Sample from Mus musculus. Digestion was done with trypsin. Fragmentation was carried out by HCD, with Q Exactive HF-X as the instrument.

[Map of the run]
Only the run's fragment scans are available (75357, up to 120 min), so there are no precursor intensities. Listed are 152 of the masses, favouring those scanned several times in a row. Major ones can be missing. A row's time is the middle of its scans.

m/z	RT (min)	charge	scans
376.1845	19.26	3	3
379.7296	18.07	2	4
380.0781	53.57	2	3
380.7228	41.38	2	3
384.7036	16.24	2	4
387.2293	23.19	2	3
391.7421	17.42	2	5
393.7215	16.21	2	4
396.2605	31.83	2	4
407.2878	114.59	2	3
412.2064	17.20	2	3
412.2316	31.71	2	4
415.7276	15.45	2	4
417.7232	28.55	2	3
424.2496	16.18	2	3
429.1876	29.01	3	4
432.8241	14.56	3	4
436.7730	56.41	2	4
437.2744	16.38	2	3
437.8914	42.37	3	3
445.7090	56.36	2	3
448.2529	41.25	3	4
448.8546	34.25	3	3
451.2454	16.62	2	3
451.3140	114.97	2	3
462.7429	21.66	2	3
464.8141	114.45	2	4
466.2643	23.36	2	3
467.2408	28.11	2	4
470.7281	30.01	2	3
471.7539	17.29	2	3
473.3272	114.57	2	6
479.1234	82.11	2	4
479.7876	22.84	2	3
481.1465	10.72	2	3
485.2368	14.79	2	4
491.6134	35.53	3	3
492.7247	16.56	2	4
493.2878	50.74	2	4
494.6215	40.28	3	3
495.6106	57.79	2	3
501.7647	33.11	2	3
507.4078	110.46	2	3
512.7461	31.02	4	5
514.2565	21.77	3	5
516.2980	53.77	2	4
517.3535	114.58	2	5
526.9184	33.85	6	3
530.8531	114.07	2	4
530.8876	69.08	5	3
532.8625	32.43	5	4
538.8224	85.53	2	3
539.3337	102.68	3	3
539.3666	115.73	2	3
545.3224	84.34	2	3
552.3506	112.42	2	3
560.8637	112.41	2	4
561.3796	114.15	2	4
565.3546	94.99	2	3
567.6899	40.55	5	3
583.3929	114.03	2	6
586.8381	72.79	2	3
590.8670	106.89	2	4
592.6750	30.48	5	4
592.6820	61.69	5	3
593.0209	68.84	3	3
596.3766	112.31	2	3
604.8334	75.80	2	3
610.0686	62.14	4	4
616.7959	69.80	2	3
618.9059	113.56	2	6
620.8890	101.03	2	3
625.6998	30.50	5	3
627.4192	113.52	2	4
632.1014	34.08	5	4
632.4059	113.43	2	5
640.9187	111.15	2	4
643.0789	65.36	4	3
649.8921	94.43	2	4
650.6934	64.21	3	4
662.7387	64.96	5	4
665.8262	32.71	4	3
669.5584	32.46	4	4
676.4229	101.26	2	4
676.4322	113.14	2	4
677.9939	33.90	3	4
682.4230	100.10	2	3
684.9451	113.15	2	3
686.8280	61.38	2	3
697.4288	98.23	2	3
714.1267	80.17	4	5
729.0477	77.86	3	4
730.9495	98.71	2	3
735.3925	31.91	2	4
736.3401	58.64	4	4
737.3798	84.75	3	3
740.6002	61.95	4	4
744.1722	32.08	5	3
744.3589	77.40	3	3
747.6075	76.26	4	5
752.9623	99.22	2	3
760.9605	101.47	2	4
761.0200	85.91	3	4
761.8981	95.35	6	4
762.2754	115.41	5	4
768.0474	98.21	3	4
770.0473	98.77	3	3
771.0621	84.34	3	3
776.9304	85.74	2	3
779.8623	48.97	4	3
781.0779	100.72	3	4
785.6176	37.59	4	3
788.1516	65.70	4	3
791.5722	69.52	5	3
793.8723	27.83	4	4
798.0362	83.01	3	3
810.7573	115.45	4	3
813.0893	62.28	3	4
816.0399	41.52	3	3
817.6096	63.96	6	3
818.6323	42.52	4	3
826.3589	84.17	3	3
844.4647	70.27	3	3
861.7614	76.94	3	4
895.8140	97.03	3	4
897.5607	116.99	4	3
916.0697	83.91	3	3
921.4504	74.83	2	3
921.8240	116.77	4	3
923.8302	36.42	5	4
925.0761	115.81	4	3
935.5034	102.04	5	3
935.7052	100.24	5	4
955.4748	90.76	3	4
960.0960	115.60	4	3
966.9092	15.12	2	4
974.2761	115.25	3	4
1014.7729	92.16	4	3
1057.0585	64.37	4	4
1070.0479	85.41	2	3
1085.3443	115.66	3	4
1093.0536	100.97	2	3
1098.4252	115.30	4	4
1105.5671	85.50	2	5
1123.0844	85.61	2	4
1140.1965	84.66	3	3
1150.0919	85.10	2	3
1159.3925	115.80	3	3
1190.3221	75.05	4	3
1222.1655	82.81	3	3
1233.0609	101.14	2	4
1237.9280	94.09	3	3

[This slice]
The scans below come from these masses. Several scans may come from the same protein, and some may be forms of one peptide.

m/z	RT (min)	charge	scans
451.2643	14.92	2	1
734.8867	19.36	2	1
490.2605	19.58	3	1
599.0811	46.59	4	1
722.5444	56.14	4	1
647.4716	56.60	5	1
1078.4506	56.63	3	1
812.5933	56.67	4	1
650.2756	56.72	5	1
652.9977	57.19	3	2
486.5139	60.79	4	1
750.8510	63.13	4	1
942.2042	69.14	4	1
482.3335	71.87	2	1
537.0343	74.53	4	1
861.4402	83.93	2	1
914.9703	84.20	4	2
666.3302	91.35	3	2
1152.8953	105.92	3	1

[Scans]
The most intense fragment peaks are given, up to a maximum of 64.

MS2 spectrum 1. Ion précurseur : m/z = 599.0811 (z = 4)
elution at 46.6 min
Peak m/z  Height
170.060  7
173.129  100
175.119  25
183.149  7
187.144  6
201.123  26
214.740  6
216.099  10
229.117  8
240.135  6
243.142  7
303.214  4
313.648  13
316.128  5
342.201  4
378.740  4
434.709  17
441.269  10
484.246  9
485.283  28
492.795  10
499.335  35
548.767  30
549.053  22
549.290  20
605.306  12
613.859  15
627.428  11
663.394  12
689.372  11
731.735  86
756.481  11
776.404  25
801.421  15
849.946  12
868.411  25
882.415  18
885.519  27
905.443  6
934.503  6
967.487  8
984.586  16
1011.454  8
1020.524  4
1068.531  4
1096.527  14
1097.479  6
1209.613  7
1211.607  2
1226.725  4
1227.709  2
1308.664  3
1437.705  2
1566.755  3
Peak assignments: 175.119 is y1 +R, 303.214 is y2 +K, 499.335 is y4 +PV, 627.428 is y5 +K, 378.740 is y6^2 +E, 885.519 is y7 +E, 984.586 is y8 +V, 492.795 is y8^2, 613.859 is y10^2 +EL, 663.394 is y11^2 +V, 731.735 is y18^3, 549.053 is y18^4, 201.123 is b2 +SL, 1068.531 is b9, 173.129 is a2, 229.117 is int. DL, 342.201 is int. LEV, 441.269 is int. VELV
ID: SLPQREDLEVELVEEKPVKR
P(correct): 0.99

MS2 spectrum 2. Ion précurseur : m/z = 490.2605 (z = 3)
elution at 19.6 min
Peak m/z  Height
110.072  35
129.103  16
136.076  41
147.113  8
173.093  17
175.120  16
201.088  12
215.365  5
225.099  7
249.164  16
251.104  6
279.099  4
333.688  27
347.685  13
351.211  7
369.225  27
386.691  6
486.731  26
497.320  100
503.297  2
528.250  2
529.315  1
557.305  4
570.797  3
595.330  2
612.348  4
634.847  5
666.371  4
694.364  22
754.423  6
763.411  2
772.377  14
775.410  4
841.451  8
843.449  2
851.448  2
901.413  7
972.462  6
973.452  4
Peak assignments: 147.113 is y1 +K, 497.320 is y4 +PPR, 249.164 is y4^2, 612.348 is y5 +D, 775.410 is y6 +Y, 634.847 is y10^2, 201.088 is b2 +AE, 557.305 is b5 +VRT, 694.364 is b6 +H, 347.685 is b6^2, 972.462 is b8 +YD, 486.731 is b8^2, 129.103 is y1-H2O, 173.093 is a2, 666.371 is a6, 251.104 is int. YD-CO, 279.099 is int. YD, 110.072 is H immonium, 136.076 is Y immonium
ID: AEVRTHYDPPRK
P(correct): 0.99

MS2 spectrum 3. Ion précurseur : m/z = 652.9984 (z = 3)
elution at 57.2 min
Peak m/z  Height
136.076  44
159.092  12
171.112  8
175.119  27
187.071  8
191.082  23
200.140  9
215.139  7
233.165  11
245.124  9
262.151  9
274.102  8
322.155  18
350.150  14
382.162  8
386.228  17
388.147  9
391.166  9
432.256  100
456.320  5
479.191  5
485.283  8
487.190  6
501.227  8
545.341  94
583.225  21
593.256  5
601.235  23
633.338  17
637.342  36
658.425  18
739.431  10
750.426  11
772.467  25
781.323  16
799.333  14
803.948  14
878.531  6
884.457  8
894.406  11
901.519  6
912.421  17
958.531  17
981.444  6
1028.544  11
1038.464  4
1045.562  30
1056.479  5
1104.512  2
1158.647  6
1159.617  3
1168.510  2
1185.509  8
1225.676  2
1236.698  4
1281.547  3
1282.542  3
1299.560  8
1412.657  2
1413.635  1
Peak assignments: 175.119 is y1 +R, 262.151 is y2 +S, 432.256 is y4 +GL, 545.341 is y5 +I, 658.425 is y6 +L, 772.467 is y7 +N, 901.519 is y8 +E, 958.531 is y9 +G, 1045.562 is y10 +S, 1158.647 is y11 +I, 187.071 is b2 +EG, 487.190 is b4 +YH, 601.235 is b5 +N, 799.333 is b7 +PT, 912.421 is b8 +I, 1056.479 is b10 +SG, 1185.509 is b11 +E, 593.256 is b11^2, 1299.560 is b12 +N, 245.124 is y2-NH3, 1028.544 is y10-NH3, 583.225 is b5-H2O, 781.323 is b7-H2O, 391.166 is b7-H2O^2, 894.406 is b8-H2O, 981.444 is b9-H2O, 1038.464 is b10-H2O, 1281.547 is b12-H2O, 1282.542 is b12-NH3, 171.112 is int. IG, 215.139 is int. TI, 274.102 is int. SGE, 388.147 is int. SGEN, 136.076 is Y immonium
ID: EGYHNPTISGENLIGLSR
P(correct): 0.99

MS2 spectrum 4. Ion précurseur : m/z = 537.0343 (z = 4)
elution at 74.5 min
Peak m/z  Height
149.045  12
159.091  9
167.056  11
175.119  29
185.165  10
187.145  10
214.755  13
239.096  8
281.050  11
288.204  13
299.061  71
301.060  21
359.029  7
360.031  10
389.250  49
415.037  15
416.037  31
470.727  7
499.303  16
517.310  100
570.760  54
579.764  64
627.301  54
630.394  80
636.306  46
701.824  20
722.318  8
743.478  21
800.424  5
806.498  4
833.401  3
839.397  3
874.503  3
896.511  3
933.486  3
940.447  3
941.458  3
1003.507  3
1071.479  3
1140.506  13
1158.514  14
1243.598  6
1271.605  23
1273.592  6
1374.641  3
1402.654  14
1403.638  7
Peak assignments: 175.119 is y1 +R, 288.204 is y2 +I, 389.250 is y3 +T, 517.310 is y4 +Q, 630.394 is y5 +L, 743.478 is y6 +I, 839.397 is b7, 940.447 is b8 +T, 470.727 is b8^2, 1071.479 is b9 +M, 1158.514 is b10 +S, 579.764 is b10^2, 1271.605 is b11 +L, 636.306 is b11^2, 1402.654 is b12 +M, 701.824 is b12^2, 499.303 is y4-H2O, 1140.506 is b10-H2O, 570.760 is b10-H2O^2, 627.301 is b11-H2O^2
ID: TTDHLRDTMSLMILQTIR
P(correct): 0.99

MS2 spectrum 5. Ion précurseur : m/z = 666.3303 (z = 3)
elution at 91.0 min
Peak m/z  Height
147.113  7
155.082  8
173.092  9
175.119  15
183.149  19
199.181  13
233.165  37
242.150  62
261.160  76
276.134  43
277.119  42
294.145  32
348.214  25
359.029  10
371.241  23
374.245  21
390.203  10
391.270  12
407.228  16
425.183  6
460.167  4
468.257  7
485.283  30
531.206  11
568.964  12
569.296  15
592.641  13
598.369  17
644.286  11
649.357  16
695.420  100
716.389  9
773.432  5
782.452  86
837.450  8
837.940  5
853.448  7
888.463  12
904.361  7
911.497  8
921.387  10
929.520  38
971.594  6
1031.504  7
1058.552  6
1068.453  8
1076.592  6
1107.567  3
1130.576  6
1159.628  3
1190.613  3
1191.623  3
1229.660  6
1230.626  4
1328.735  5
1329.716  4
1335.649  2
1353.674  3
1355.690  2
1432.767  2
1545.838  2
Peak assignments: 175.119 is y1 +R, 371.241 is y3 +PV, 485.283 is y4 +N, 598.369 is y5 +L, 695.420 is y6 +P, 348.214 is y6^2, 782.452 is y7 +S, 929.520 is y8 +F, 1076.592 is y9 +F, 173.092 is b2 +AT, 531.206 is b5 +END, 644.286 is b6 +I, 921.387 is b8 +YN, 1068.453 is b9 +F, 468.257 is y4-NH3, 155.082 is b2-H2O, 904.361 is b8-NH3, 425.183 is int. YNF, 460.167 is int. TEND
ID: ATENDIYNFFSPLNPVR
P(correct): 0.99

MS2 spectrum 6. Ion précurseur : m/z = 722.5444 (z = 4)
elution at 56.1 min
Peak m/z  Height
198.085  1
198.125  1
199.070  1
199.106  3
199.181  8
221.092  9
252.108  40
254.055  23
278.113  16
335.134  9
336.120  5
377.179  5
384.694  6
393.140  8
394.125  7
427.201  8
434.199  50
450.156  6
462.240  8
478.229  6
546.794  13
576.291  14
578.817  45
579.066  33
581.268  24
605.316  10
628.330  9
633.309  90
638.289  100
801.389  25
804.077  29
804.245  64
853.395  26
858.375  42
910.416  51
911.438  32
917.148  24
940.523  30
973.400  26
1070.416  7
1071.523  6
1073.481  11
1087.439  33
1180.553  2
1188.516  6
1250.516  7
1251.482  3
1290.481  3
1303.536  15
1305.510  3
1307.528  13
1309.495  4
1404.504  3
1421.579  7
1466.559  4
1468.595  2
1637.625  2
Peak assignments: 377.179 is y3 +SDR, 434.199 is y4 +G, 581.268 is y5 +F, 638.289 is y6 +G, 858.375 is y8 +GY, 973.400 is y9 +D, 1087.439 is y10 +N, 1250.516 is y11 +Y, 1307.528 is y12 +G, 1421.579 is y13 +N, 576.291 is b6, 633.309 is b7 +G, 853.395 is b9 +YG, 427.201 is b9^2, 910.416 is b10 +G, 1073.481 is b11 +Y, 1188.516 is b12 +D, 1303.536 is b13 +D, 1070.416 is y10-NH3, 605.316 is a7, 221.092 is int. YG, 278.113 is int. YN, 335.134 is int. YNG, 336.120 is int. GYD, 393.140 is int. DYN, 394.125 is int. YDD
ID: R(me)GAYGGGYGGYDDYNGYNDGYGFGSDR
P(correct): 0.85

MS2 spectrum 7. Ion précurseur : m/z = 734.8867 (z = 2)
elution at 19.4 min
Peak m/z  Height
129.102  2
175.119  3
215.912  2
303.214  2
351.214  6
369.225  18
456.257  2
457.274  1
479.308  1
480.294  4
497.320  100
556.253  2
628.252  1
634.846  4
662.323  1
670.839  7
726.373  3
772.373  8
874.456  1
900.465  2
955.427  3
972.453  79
Same neutral mass as scan 2, in a different charge state and at about the same time. Recurring here: scan 2's b8, y4 and y10^2.
Peak assignments: 303.214 is y2 +RK, 497.320 is y4 +PP, 634.846 is y10^2, 456.257 is b4, 972.453 is b8, 129.102 is y1-H2O, 479.308 is y4-H2O, 480.294 is y4-NH3, 955.427 is b8-NH3, 726.373 is p-NH3^2, 351.214 is int. PPR
ID: AEVRTHYDPPRK
P(correct): 0.90

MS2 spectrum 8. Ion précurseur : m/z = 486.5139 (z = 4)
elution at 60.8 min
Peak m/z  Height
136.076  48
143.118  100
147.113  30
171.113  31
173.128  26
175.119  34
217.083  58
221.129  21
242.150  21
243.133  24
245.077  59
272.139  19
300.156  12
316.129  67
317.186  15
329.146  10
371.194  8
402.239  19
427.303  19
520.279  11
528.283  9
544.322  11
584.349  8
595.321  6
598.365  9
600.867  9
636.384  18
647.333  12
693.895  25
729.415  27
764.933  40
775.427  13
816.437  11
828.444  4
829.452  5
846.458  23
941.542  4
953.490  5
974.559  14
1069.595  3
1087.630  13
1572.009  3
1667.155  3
Peak assignments: 147.113 is y1 +K, 647.333 is y5, 775.427 is y6 +K, 846.458 is y7 +A, 974.559 is y8 +K, 1087.630 is y9 +L, 544.322 is y9^2, 600.867 is y10^2 +L, 636.384 is y11^2 +A, 693.895 is y12^2 +D, 729.415 is y13^2 +A, 764.933 is y14^2 +A, 829.452 is y15^2 +E, 171.113 is b2 +AV, 828.444 is y7-H2O, 143.118 is a2, 217.083 is int. DE-CO, 243.133 is int. EL, 245.077 is int. DE, 300.156 is int. DAL, 329.146 is int. AADA, 371.194 is int. ADAL
ID: AVDEAADALLKAKEELEK
P(correct): 0.99

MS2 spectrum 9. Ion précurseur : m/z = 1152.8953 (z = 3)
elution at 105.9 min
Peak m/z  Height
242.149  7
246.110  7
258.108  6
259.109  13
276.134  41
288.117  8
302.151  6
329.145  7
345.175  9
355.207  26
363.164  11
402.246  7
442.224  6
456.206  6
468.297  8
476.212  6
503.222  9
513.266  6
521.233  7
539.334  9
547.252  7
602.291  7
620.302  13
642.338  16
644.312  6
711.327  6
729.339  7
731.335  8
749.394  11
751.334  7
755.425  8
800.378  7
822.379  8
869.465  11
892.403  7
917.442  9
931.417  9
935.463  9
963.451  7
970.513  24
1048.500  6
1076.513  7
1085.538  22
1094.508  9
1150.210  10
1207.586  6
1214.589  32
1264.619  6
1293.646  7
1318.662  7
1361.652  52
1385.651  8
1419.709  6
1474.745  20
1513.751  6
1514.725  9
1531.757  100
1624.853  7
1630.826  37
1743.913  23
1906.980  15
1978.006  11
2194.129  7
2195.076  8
Peak assignments: 355.207 is y3 +HAK, 468.297 is y4 +I, 539.334 is y5 +A, 642.338 is y6 +C, 755.425 is y7 +L, 869.465 is y8 +N, 970.513 is y9 +T, 1085.538 is y10 +D, 1214.589 is y11 +E, 1361.652 is y12 +F, 1474.745 is y13 +L, 1531.757 is y14 +G, 1630.826 is y15 +V, 1743.913 is y16 +L, 1906.980 is y17 +Y, 1978.006 is y18 +A, 276.134 is b2 +FQ, 363.164 is b3 +S, 521.233 is b5 +SA, 620.302 is b6 +V, 751.334 is b7 +M, 822.379 is b8 +A, 935.463 is b9 +L, 1513.751 is y14-H2O, 1514.725 is y14-NH3, 259.109 is b2-NH3, 503.222 is b5-H2O, 602.291 is b6-H2O, 917.442 is b9-H2O, 242.149 is int. LQ, 246.110 is int. SSA, 258.108 is int. QE, 288.117 is int. EAS, 302.151 is int. AVM, 329.145 is int. QEA, 345.175 is int. SSAV
ID: FQSSAVMALQEASEAYLVGLFEDTNLCAIHAK
P(correct): 0.99

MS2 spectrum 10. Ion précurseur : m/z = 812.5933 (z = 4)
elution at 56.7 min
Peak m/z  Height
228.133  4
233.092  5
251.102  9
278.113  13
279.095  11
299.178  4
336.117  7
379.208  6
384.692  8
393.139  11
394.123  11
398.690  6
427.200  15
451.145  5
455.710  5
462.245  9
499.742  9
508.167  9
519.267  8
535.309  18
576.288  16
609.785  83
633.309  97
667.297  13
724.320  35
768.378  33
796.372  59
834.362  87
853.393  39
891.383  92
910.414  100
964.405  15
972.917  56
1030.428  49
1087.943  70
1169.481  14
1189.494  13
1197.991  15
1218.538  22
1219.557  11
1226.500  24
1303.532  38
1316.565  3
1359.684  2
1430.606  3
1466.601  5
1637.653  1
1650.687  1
Relative to scan 6, this peptide measures about 360.20 Da heavier. Shared peaks include scan 6's b6, b7, b9, b9^2, b10 and b13.
Peak assignments: 379.208 is y3 +FGR, 535.309 is y4 +R, 499.742 is y9^2, 609.785 is y11^2 +GY, 667.297 is y12^2 +D, 724.320 is y13^2 +N, 834.362 is y15^2 +GY, 891.383 is y16^2 +N, 972.917 is y17^2 +Y, 1030.428 is y18^2 +D, 1087.943 is y19^2 +D, 1169.481 is y20^2 +Y, 1197.991 is y21^2 +G, 1226.500 is y22^2 +G, 462.245 is b4, 519.267 is b5 +G, 576.288 is b6 +G, 633.309 is b7 +G, 796.372 is b8 +Y, 398.690 is b8^2, 853.393 is b9 +G, 427.200 is b9^2, 910.414 is b10 +G, 455.710 is b10^2, 1303.532 is b13 +YDD, 1466.601 is b14 +Y, 1637.653 is b16 +NG, 1316.565 is y12-NH3, 1430.606 is y13-NH3, 1650.687 is y15-NH3, 964.405 is y17-NH3^2, 768.378 is a8, 251.102 is int. YD-CO, 278.113 is int. YN, 279.095 is int. YD, 336.117 is int. GYD, 393.139 is int. DYN, 394.123 is int. YDD, 451.145 is int. GYDD, 508.167 is int. DDYN
ID: R(me)GAYGGGYGGYDDYNGYNDGYGFGSDRFGR
P(correct): 0.85

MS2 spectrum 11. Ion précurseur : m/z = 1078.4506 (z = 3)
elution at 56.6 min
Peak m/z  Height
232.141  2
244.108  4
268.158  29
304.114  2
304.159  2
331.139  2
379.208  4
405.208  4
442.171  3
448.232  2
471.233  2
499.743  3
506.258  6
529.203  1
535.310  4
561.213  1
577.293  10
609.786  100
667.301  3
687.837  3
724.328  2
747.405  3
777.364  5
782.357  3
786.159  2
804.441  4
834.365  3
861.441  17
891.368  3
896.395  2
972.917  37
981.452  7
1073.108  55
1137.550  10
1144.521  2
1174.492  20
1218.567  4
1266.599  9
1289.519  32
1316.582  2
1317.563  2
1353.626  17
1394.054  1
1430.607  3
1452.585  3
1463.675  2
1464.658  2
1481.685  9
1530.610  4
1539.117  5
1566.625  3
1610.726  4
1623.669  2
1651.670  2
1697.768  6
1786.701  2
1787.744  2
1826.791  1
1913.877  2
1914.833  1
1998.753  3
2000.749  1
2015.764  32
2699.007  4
Compared with scan 10, the neutral mass is about 14.01 Da lighter. The peaks in common include that scan's y3, y4, y9^2, y11^2, y12^2, y13^2, y15^2 and y17^2. Moved by the same mass: that scan's b4 to 448.232, b8 to 782.357, b10 to 896.395, b13 to 1289.519, b14 to 1452.585.
Peak assignments: 232.141 is y2 +GR, 379.208 is y3 +F, 535.310 is y4 +R, 268.158 is y4^2, 471.233 is y8^2, 499.743 is y9^2 +G, 1218.567 is y11 +GY, 609.786 is y11^2, 667.301 is y12^2 +D, 724.328 is y13^2 +N, 834.365 is y15^2 +GY, 972.917 is y17^2 +YN, 1539.117 is y29^2, 448.232 is b4, 782.357 is b8, 896.395 is b10 +GG, 1174.492 is b12 +YD, 1289.519 is b13 +D, 1452.585 is b14 +Y, 1566.625 is b15 +N, 1786.701 is b17 +GY, 2015.764 is b19 +ND, 2699.007 is b26, 777.364 is y7-NH3, 981.452 is y9-NH3, 1144.521 is y10-NH3, 1316.582 is y12-NH3, 1430.607 is y13-NH3, 1530.610 is y29-NH3^2, 1998.753 is b19-NH3
ID: RGAYGGGYGGYDDYNGYNDGYGFGSDRFGR
P(correct): 0.99

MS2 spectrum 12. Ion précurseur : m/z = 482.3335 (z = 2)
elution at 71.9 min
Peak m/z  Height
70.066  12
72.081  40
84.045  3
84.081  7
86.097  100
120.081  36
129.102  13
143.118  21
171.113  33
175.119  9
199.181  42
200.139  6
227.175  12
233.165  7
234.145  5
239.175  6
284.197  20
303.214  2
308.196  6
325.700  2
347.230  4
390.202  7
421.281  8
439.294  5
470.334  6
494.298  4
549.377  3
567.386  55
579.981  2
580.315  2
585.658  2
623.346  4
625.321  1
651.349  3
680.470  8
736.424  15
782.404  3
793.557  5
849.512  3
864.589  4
Peak assignments: 470.334 is y4, 567.386 is y5 +P, 680.470 is y6 +L, 793.557 is y7 +L, 864.589 is y8 +A, 171.113 is b2 +VA, 284.197 is b3 +L, 129.102 is y1-H2O, 143.118 is a2, 308.196 is int. LPP, 421.281 is int. LLPP, 70.066 is P immonium, 72.081 is V immonium, 84.081 is K-NH3 immonium, 86.097 is L/I immonium
ID: VALLPPILK
P(correct): 0.99
Probably co-isolated: IILEFLSK, 2+, precursor 481.80. Ions: 227.175 is b2, 234.145 is y2, 347.230 is y3, 494.298 is y4, 736.424 is y6, 849.512 is y7

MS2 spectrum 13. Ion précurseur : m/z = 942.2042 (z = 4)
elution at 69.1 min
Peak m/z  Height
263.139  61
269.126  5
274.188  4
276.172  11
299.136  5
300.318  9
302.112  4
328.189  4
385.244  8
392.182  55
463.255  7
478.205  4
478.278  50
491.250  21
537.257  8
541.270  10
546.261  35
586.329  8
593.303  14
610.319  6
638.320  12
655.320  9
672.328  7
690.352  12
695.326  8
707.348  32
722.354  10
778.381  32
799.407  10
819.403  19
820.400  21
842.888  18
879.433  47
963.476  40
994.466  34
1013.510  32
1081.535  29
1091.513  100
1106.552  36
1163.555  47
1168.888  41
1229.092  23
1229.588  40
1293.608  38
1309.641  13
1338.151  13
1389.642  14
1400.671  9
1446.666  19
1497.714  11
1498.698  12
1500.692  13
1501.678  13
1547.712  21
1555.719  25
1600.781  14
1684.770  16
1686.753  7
Peak assignments: 274.188 is y2 +VR, 478.278 is y4 +GF, 593.303 is y5 +D, 707.348 is y6 +N, 778.381 is y7 +A, 879.433 is y8 +T, 994.466 is y9 +D, 1091.513 is y10 +P, 546.261 is y10^2, 1389.642 is y13 +PNS, 695.326 is y13^2, 1446.666 is y14 +G, 1547.712 is y15 +T, 1684.770 is y16 +H, 842.888 is y16^2, 963.476 is y18^2 +LK, 1229.092 is y22^2, 1293.608 is y23^2 +E, 1500.692 is y27^2, 263.139 is b2 +YV, 392.182 is b3 +E, 491.250 is b4 +V, 638.320 is b5 +F, 1081.535 is b9, 541.270 is b9^2, 1309.641 is b11 +VE, 655.320 is b11^2, 1555.719 is b13 +MD, 1338.151 is b23^2, 537.257 is y10-H2O^2, 463.255 is a4, 269.126 is int. GPN, 276.172 is int. FK, 299.136 is int. PNS, 302.112 is int. DW, 328.189 is int. VEV, 1229.588 is y22^2 13C
ID: YVEVFKSNNVEMDWVLKHTGPNSPDTANDGFVR
P(correct): 0.99

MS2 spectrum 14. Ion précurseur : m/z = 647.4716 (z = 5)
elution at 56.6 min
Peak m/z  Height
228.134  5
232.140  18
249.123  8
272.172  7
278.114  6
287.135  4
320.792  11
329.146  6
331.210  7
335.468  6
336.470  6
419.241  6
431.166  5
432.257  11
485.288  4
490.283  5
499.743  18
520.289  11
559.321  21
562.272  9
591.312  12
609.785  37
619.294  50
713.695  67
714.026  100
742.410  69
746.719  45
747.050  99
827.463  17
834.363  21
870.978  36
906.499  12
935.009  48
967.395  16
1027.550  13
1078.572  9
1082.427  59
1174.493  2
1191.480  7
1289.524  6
Same neutral mass as scan 11, in a different charge state and at about the same time. Recurring here: scan 11's b12, b13, y2, y9^2, y11^2 and y15^2.
Peak assignments: 232.140 is y2 +GR, 499.743 is y9^2, 609.785 is y11^2 +GY, 834.363 is y15^2, 562.272 is b6, 619.294 is b7 +G, 1174.493 is b12, 1289.524 is b13 +D
ID: RGAYGGGYGGYDDYNGYNDGYGFGSDRFGR
P(correct): 0.90

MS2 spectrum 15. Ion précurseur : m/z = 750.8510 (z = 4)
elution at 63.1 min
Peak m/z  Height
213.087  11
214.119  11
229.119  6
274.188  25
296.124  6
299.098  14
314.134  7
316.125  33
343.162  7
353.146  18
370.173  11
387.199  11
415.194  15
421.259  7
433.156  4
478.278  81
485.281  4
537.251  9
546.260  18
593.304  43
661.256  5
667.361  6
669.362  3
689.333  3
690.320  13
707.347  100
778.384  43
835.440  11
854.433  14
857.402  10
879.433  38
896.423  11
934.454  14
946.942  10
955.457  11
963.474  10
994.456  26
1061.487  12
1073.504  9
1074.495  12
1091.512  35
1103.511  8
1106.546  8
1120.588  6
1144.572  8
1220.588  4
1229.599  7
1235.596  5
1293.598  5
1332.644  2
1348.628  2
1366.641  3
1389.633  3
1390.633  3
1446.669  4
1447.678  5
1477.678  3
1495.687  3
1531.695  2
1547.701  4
Against scan 13, the neutral mass is about 765.41 Da lighter. Shared peaks include scan 13's y9, y10, y10^2, y13, y14, y15, y18^2 and y23^2. Moved by the same mass: scan 13's b9 to 316.125 (b3 here).
Peak assignments: 274.188 is y2 +VR, 421.259 is y3 +F, 478.278 is y4 +G, 593.304 is y5 +D, 707.347 is y6 +N, 778.384 is y7 +A, 879.433 is y8 +T, 994.456 is y9 +D, 1091.512 is y10 +P, 546.260 is y10^2, 1389.633 is y13 +PNS, 1446.669 is y14 +G, 1547.701 is y15 +T, 963.474 is y18^2 +LKH, 1293.598 is y23^2, 316.125 is b3 +SNN, 415.194 is b4 +V, 1061.487 is b19^2, 689.333 is y6-H2O, 690.320 is y6-NH3, 1073.504 is y10-H2O, 1074.495 is y10-NH3, 537.251 is y10-H2O^2, 299.098 is b3-NH3, 946.942 is b17-NH3^2, 387.199 is a4, 213.087 is int. PD, 214.119 is int. NV, 229.119 is int. VE, 296.124 is int. PDT-H2O, 314.134 is int. PDT, 343.162 is int. NVE, 370.173 is int. TGPN, 433.156 is int. MDW, 1390.633 is y13 13C, 1447.678 is y14 13C
ID: SNNVEMDWVLKHTGPNSPDTANDGFVR
P(correct): 0.99

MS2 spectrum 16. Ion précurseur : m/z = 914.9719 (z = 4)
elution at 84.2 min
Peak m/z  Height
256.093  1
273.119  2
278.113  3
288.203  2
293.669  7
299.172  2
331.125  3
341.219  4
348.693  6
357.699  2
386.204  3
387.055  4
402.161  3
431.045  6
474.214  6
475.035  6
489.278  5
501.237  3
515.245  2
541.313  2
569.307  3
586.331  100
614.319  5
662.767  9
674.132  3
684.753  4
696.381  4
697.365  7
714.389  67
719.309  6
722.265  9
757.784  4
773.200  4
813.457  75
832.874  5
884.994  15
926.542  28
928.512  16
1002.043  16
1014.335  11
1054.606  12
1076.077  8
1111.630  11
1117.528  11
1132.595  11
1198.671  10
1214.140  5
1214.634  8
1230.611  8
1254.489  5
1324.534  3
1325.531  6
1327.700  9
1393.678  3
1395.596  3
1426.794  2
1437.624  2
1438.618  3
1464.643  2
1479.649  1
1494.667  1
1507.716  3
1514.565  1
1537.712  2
Peak assignments: 501.237 is y5, 614.319 is y6 +I, 884.994 is y16^2, 928.512 is y17^2 +S, 1002.043 is y18^2 +F, 1132.595 is y20^2 +NF, 1214.140 is y21^2 +Y, 1117.528 is b10, 1230.611 is b11 +I, 1393.678 is b12 +Y, 1507.716 is b13 +N, 1426.794 is y13-H2O, 714.389 is y13-NH3^2, 1214.634 is y21^2 13C
ID: GLPYRATENDIYNFFSPLNPVRVHIEIGPDGR
P(correct): 0.90

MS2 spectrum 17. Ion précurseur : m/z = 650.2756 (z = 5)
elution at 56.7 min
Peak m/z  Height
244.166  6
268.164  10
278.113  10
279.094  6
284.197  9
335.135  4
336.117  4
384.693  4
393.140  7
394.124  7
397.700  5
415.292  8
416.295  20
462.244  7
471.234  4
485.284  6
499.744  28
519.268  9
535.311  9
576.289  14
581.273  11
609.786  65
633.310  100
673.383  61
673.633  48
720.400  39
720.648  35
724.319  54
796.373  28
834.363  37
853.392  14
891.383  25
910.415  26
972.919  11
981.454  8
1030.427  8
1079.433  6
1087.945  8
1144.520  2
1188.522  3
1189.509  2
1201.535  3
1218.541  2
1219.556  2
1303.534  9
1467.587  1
Same neutral mass as scan 10, in a different charge state and at about the same time. Shared peaks include that scan's y9^2, y11^2, y13^2, y15^2, y16^2, y17^2, y18^2 and y19^2.
Peak assignments: 535.311 is y4, 397.700 is y7^2 +GSD, 471.234 is y8^2 +F, 499.744 is y9^2 +G, 581.273 is y10^2 +Y, 609.786 is y11^2 +G, 724.319 is y13^2 +ND, 834.363 is y15^2 +GY, 891.383 is y16^2 +N, 972.919 is y17^2 +Y, 1030.427 is y18^2 +D, 1087.945 is y19^2 +D, 462.244 is b4, 519.268 is b5 +G, 576.289 is b6 +G, 633.310 is b7 +G, 796.373 is b8 +Y, 853.392 is b9 +G, 910.415 is b10 +G, 1303.534 is b13 +YDD, 981.454 is y9-NH3, 1144.520 is y10-NH3, 1201.535 is y11-NH3, 1079.433 is y19-NH3^2, 278.113 is int. YN, 335.135 is int. YNG, 336.117 is int. GYD, 393.140 is int. DYN, 394.124 is int. YDD
ID: R(me)GAYGGGYGGYDDYNGYNDGYGFGSDRFGR
P(correct): 0.85

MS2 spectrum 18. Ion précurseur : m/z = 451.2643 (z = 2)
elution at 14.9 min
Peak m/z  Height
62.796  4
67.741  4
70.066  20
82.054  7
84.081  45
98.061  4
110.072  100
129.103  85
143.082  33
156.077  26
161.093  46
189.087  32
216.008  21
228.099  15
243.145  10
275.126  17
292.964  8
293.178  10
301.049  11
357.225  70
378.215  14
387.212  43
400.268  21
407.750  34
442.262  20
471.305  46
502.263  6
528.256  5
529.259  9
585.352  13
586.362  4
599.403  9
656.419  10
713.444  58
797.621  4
Peak assignments: 400.268 is y3 +PRK, 471.305 is y4 +A, 599.403 is y5 +K, 656.419 is y6 +G, 713.444 is y7 +G, 357.225 is y7^2, 407.750 is y8^2 +T, 189.087 is b2 +ST, 502.263 is b6, 378.215 is b8^2 +PR, 129.103 is y1-H2O, 228.099 is b3-H2O, 161.093 is a2, 442.262 is p-H2O^2, 243.145 is int. GGK, 70.066 is P immonium, 84.081 is K-NH3 immonium
ID: STGGKAPRK
P(correct): 0.99

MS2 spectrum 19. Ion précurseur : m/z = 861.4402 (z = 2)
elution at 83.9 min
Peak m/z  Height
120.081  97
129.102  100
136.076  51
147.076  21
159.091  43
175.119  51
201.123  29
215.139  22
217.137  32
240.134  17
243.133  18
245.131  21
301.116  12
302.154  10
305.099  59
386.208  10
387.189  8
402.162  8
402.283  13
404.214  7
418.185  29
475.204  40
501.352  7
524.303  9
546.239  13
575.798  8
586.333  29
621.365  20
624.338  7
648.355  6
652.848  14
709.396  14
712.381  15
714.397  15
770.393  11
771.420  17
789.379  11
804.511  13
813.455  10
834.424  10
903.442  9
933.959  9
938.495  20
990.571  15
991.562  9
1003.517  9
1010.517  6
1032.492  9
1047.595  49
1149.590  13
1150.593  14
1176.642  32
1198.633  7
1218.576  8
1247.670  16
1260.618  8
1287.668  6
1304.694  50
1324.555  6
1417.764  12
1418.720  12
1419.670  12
Peak assignments: 175.119 is y1 +R, 402.283 is y3 +KV, 501.352 is y4 +V, 804.511 is y7 +GFV, 990.571 is y9 +GE, 1047.595 is y10 +G, 524.303 is y10^2, 1176.642 is y11 +E, 1247.670 is y12 +A, 624.338 is y12^2, 1304.694 is y13 +G, 652.848 is y13^2, 1417.764 is y14 +L, 709.396 is y14^2, 305.099 is b2 +(ac)-MM, 418.185 is b3 +L, 475.204 is b4 +G, 546.239 is b5 +A, 1287.668 is y13-NH3, 217.137 is int. ML-CO, 245.131 is int. ML, 301.116 is int. GGEG, 302.154 is int. MLG, 120.081 is F immonium
ID: (ac)-MMLGAEGGEGFVVKVR
P(correct): 0.99

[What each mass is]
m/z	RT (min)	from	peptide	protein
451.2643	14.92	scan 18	STGGKAPRK	H3c2 (or a close relative)
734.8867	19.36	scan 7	AEVRTHYDPPRK	Hnrnph1 (or a close relative)
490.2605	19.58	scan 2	AEVRTHYDPPRK	Hnrnph1 (or a close relative)
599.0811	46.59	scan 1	SLPQREDLEVELVEEKPVKR	Carmil1
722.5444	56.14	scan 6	R(me)GAYGGGYGGYDDYNGYNDGYGFGSDR	Hnrnph1
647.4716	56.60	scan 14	RGAYGGGYGGYDDYNGYNDGYGFGSDRFGR	Hnrnph1
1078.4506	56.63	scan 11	RGAYGGGYGGYDDYNGYNDGYGFGSDRFGR	Hnrnph1
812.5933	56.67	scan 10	R(me)GAYGGGYGGYDDYNGYNDGYGFGSDRFGR	Hnrnph1
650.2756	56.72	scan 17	R(me)GAYGGGYGGYDDYNGYNDGYGFGSDRFGR	Hnrnph1
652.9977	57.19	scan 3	EGYHNPTISGENLIGLSR	Gtf3c5
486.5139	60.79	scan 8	AVDEAADALLKAKEELEK	Immt
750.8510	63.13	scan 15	SNNVEMDWVLKHTGPNSPDTANDGFVR	Hnrnph1
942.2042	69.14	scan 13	YVEVFKSNNVEMDWVLKHTGPNSPDTANDGFVR	Hnrnph1
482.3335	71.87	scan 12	VALLPPILK	Carmil1
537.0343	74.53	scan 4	TTDHLRDTMSLMILQTIR	Gtf3c5
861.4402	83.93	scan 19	(ac)-MMLGAEGGEGFVVKVR	Hnrnph1
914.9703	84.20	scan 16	GLPYRATENDIYNFFSPLNPVRVHIEIGPDGR	Hnrnph1
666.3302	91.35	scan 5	ATENDIYNFFSPLNPVR	Hnrnph1 (or a close relative)
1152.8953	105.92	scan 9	FQSSAVMALQEASEAYLVGLFEDTNLCAIHAK	H3c2

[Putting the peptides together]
- Scans 1 and 12: 2 peptides of F-actin-uncapping protein LRRC16A (Carmil1, Q6EDY6). These scans cover residues 878-897 and 1298-1306 of its 1374 residues.
- Scans 2, 5, 6, 7, 10, 11, 13, 14, 15, 16, 17 and 19: 8 peptides of Heterogeneous nuclear ribonucleoprotein H (Hnrnph1, O35737). These scans cover residues 1-16, 82-114, 189-200, 233-262 and 295-326 of its 449 residues. 2 of the peptides could also come from a close relative.
- Scans 3 and 4: 2 peptides of General transcription factor 3C polypeptide 5 (Gtf3c5, Q8R2T8). These scans cover residues 192-209 and 443-460 of its 520 residues.
- Scans 9 and 18: 2 peptides of Histone H3.2 (H3c2, P84228). These scans cover residues 11-19 and 85-116 of its 136 residues. 1 of the peptides could also come from a close relative.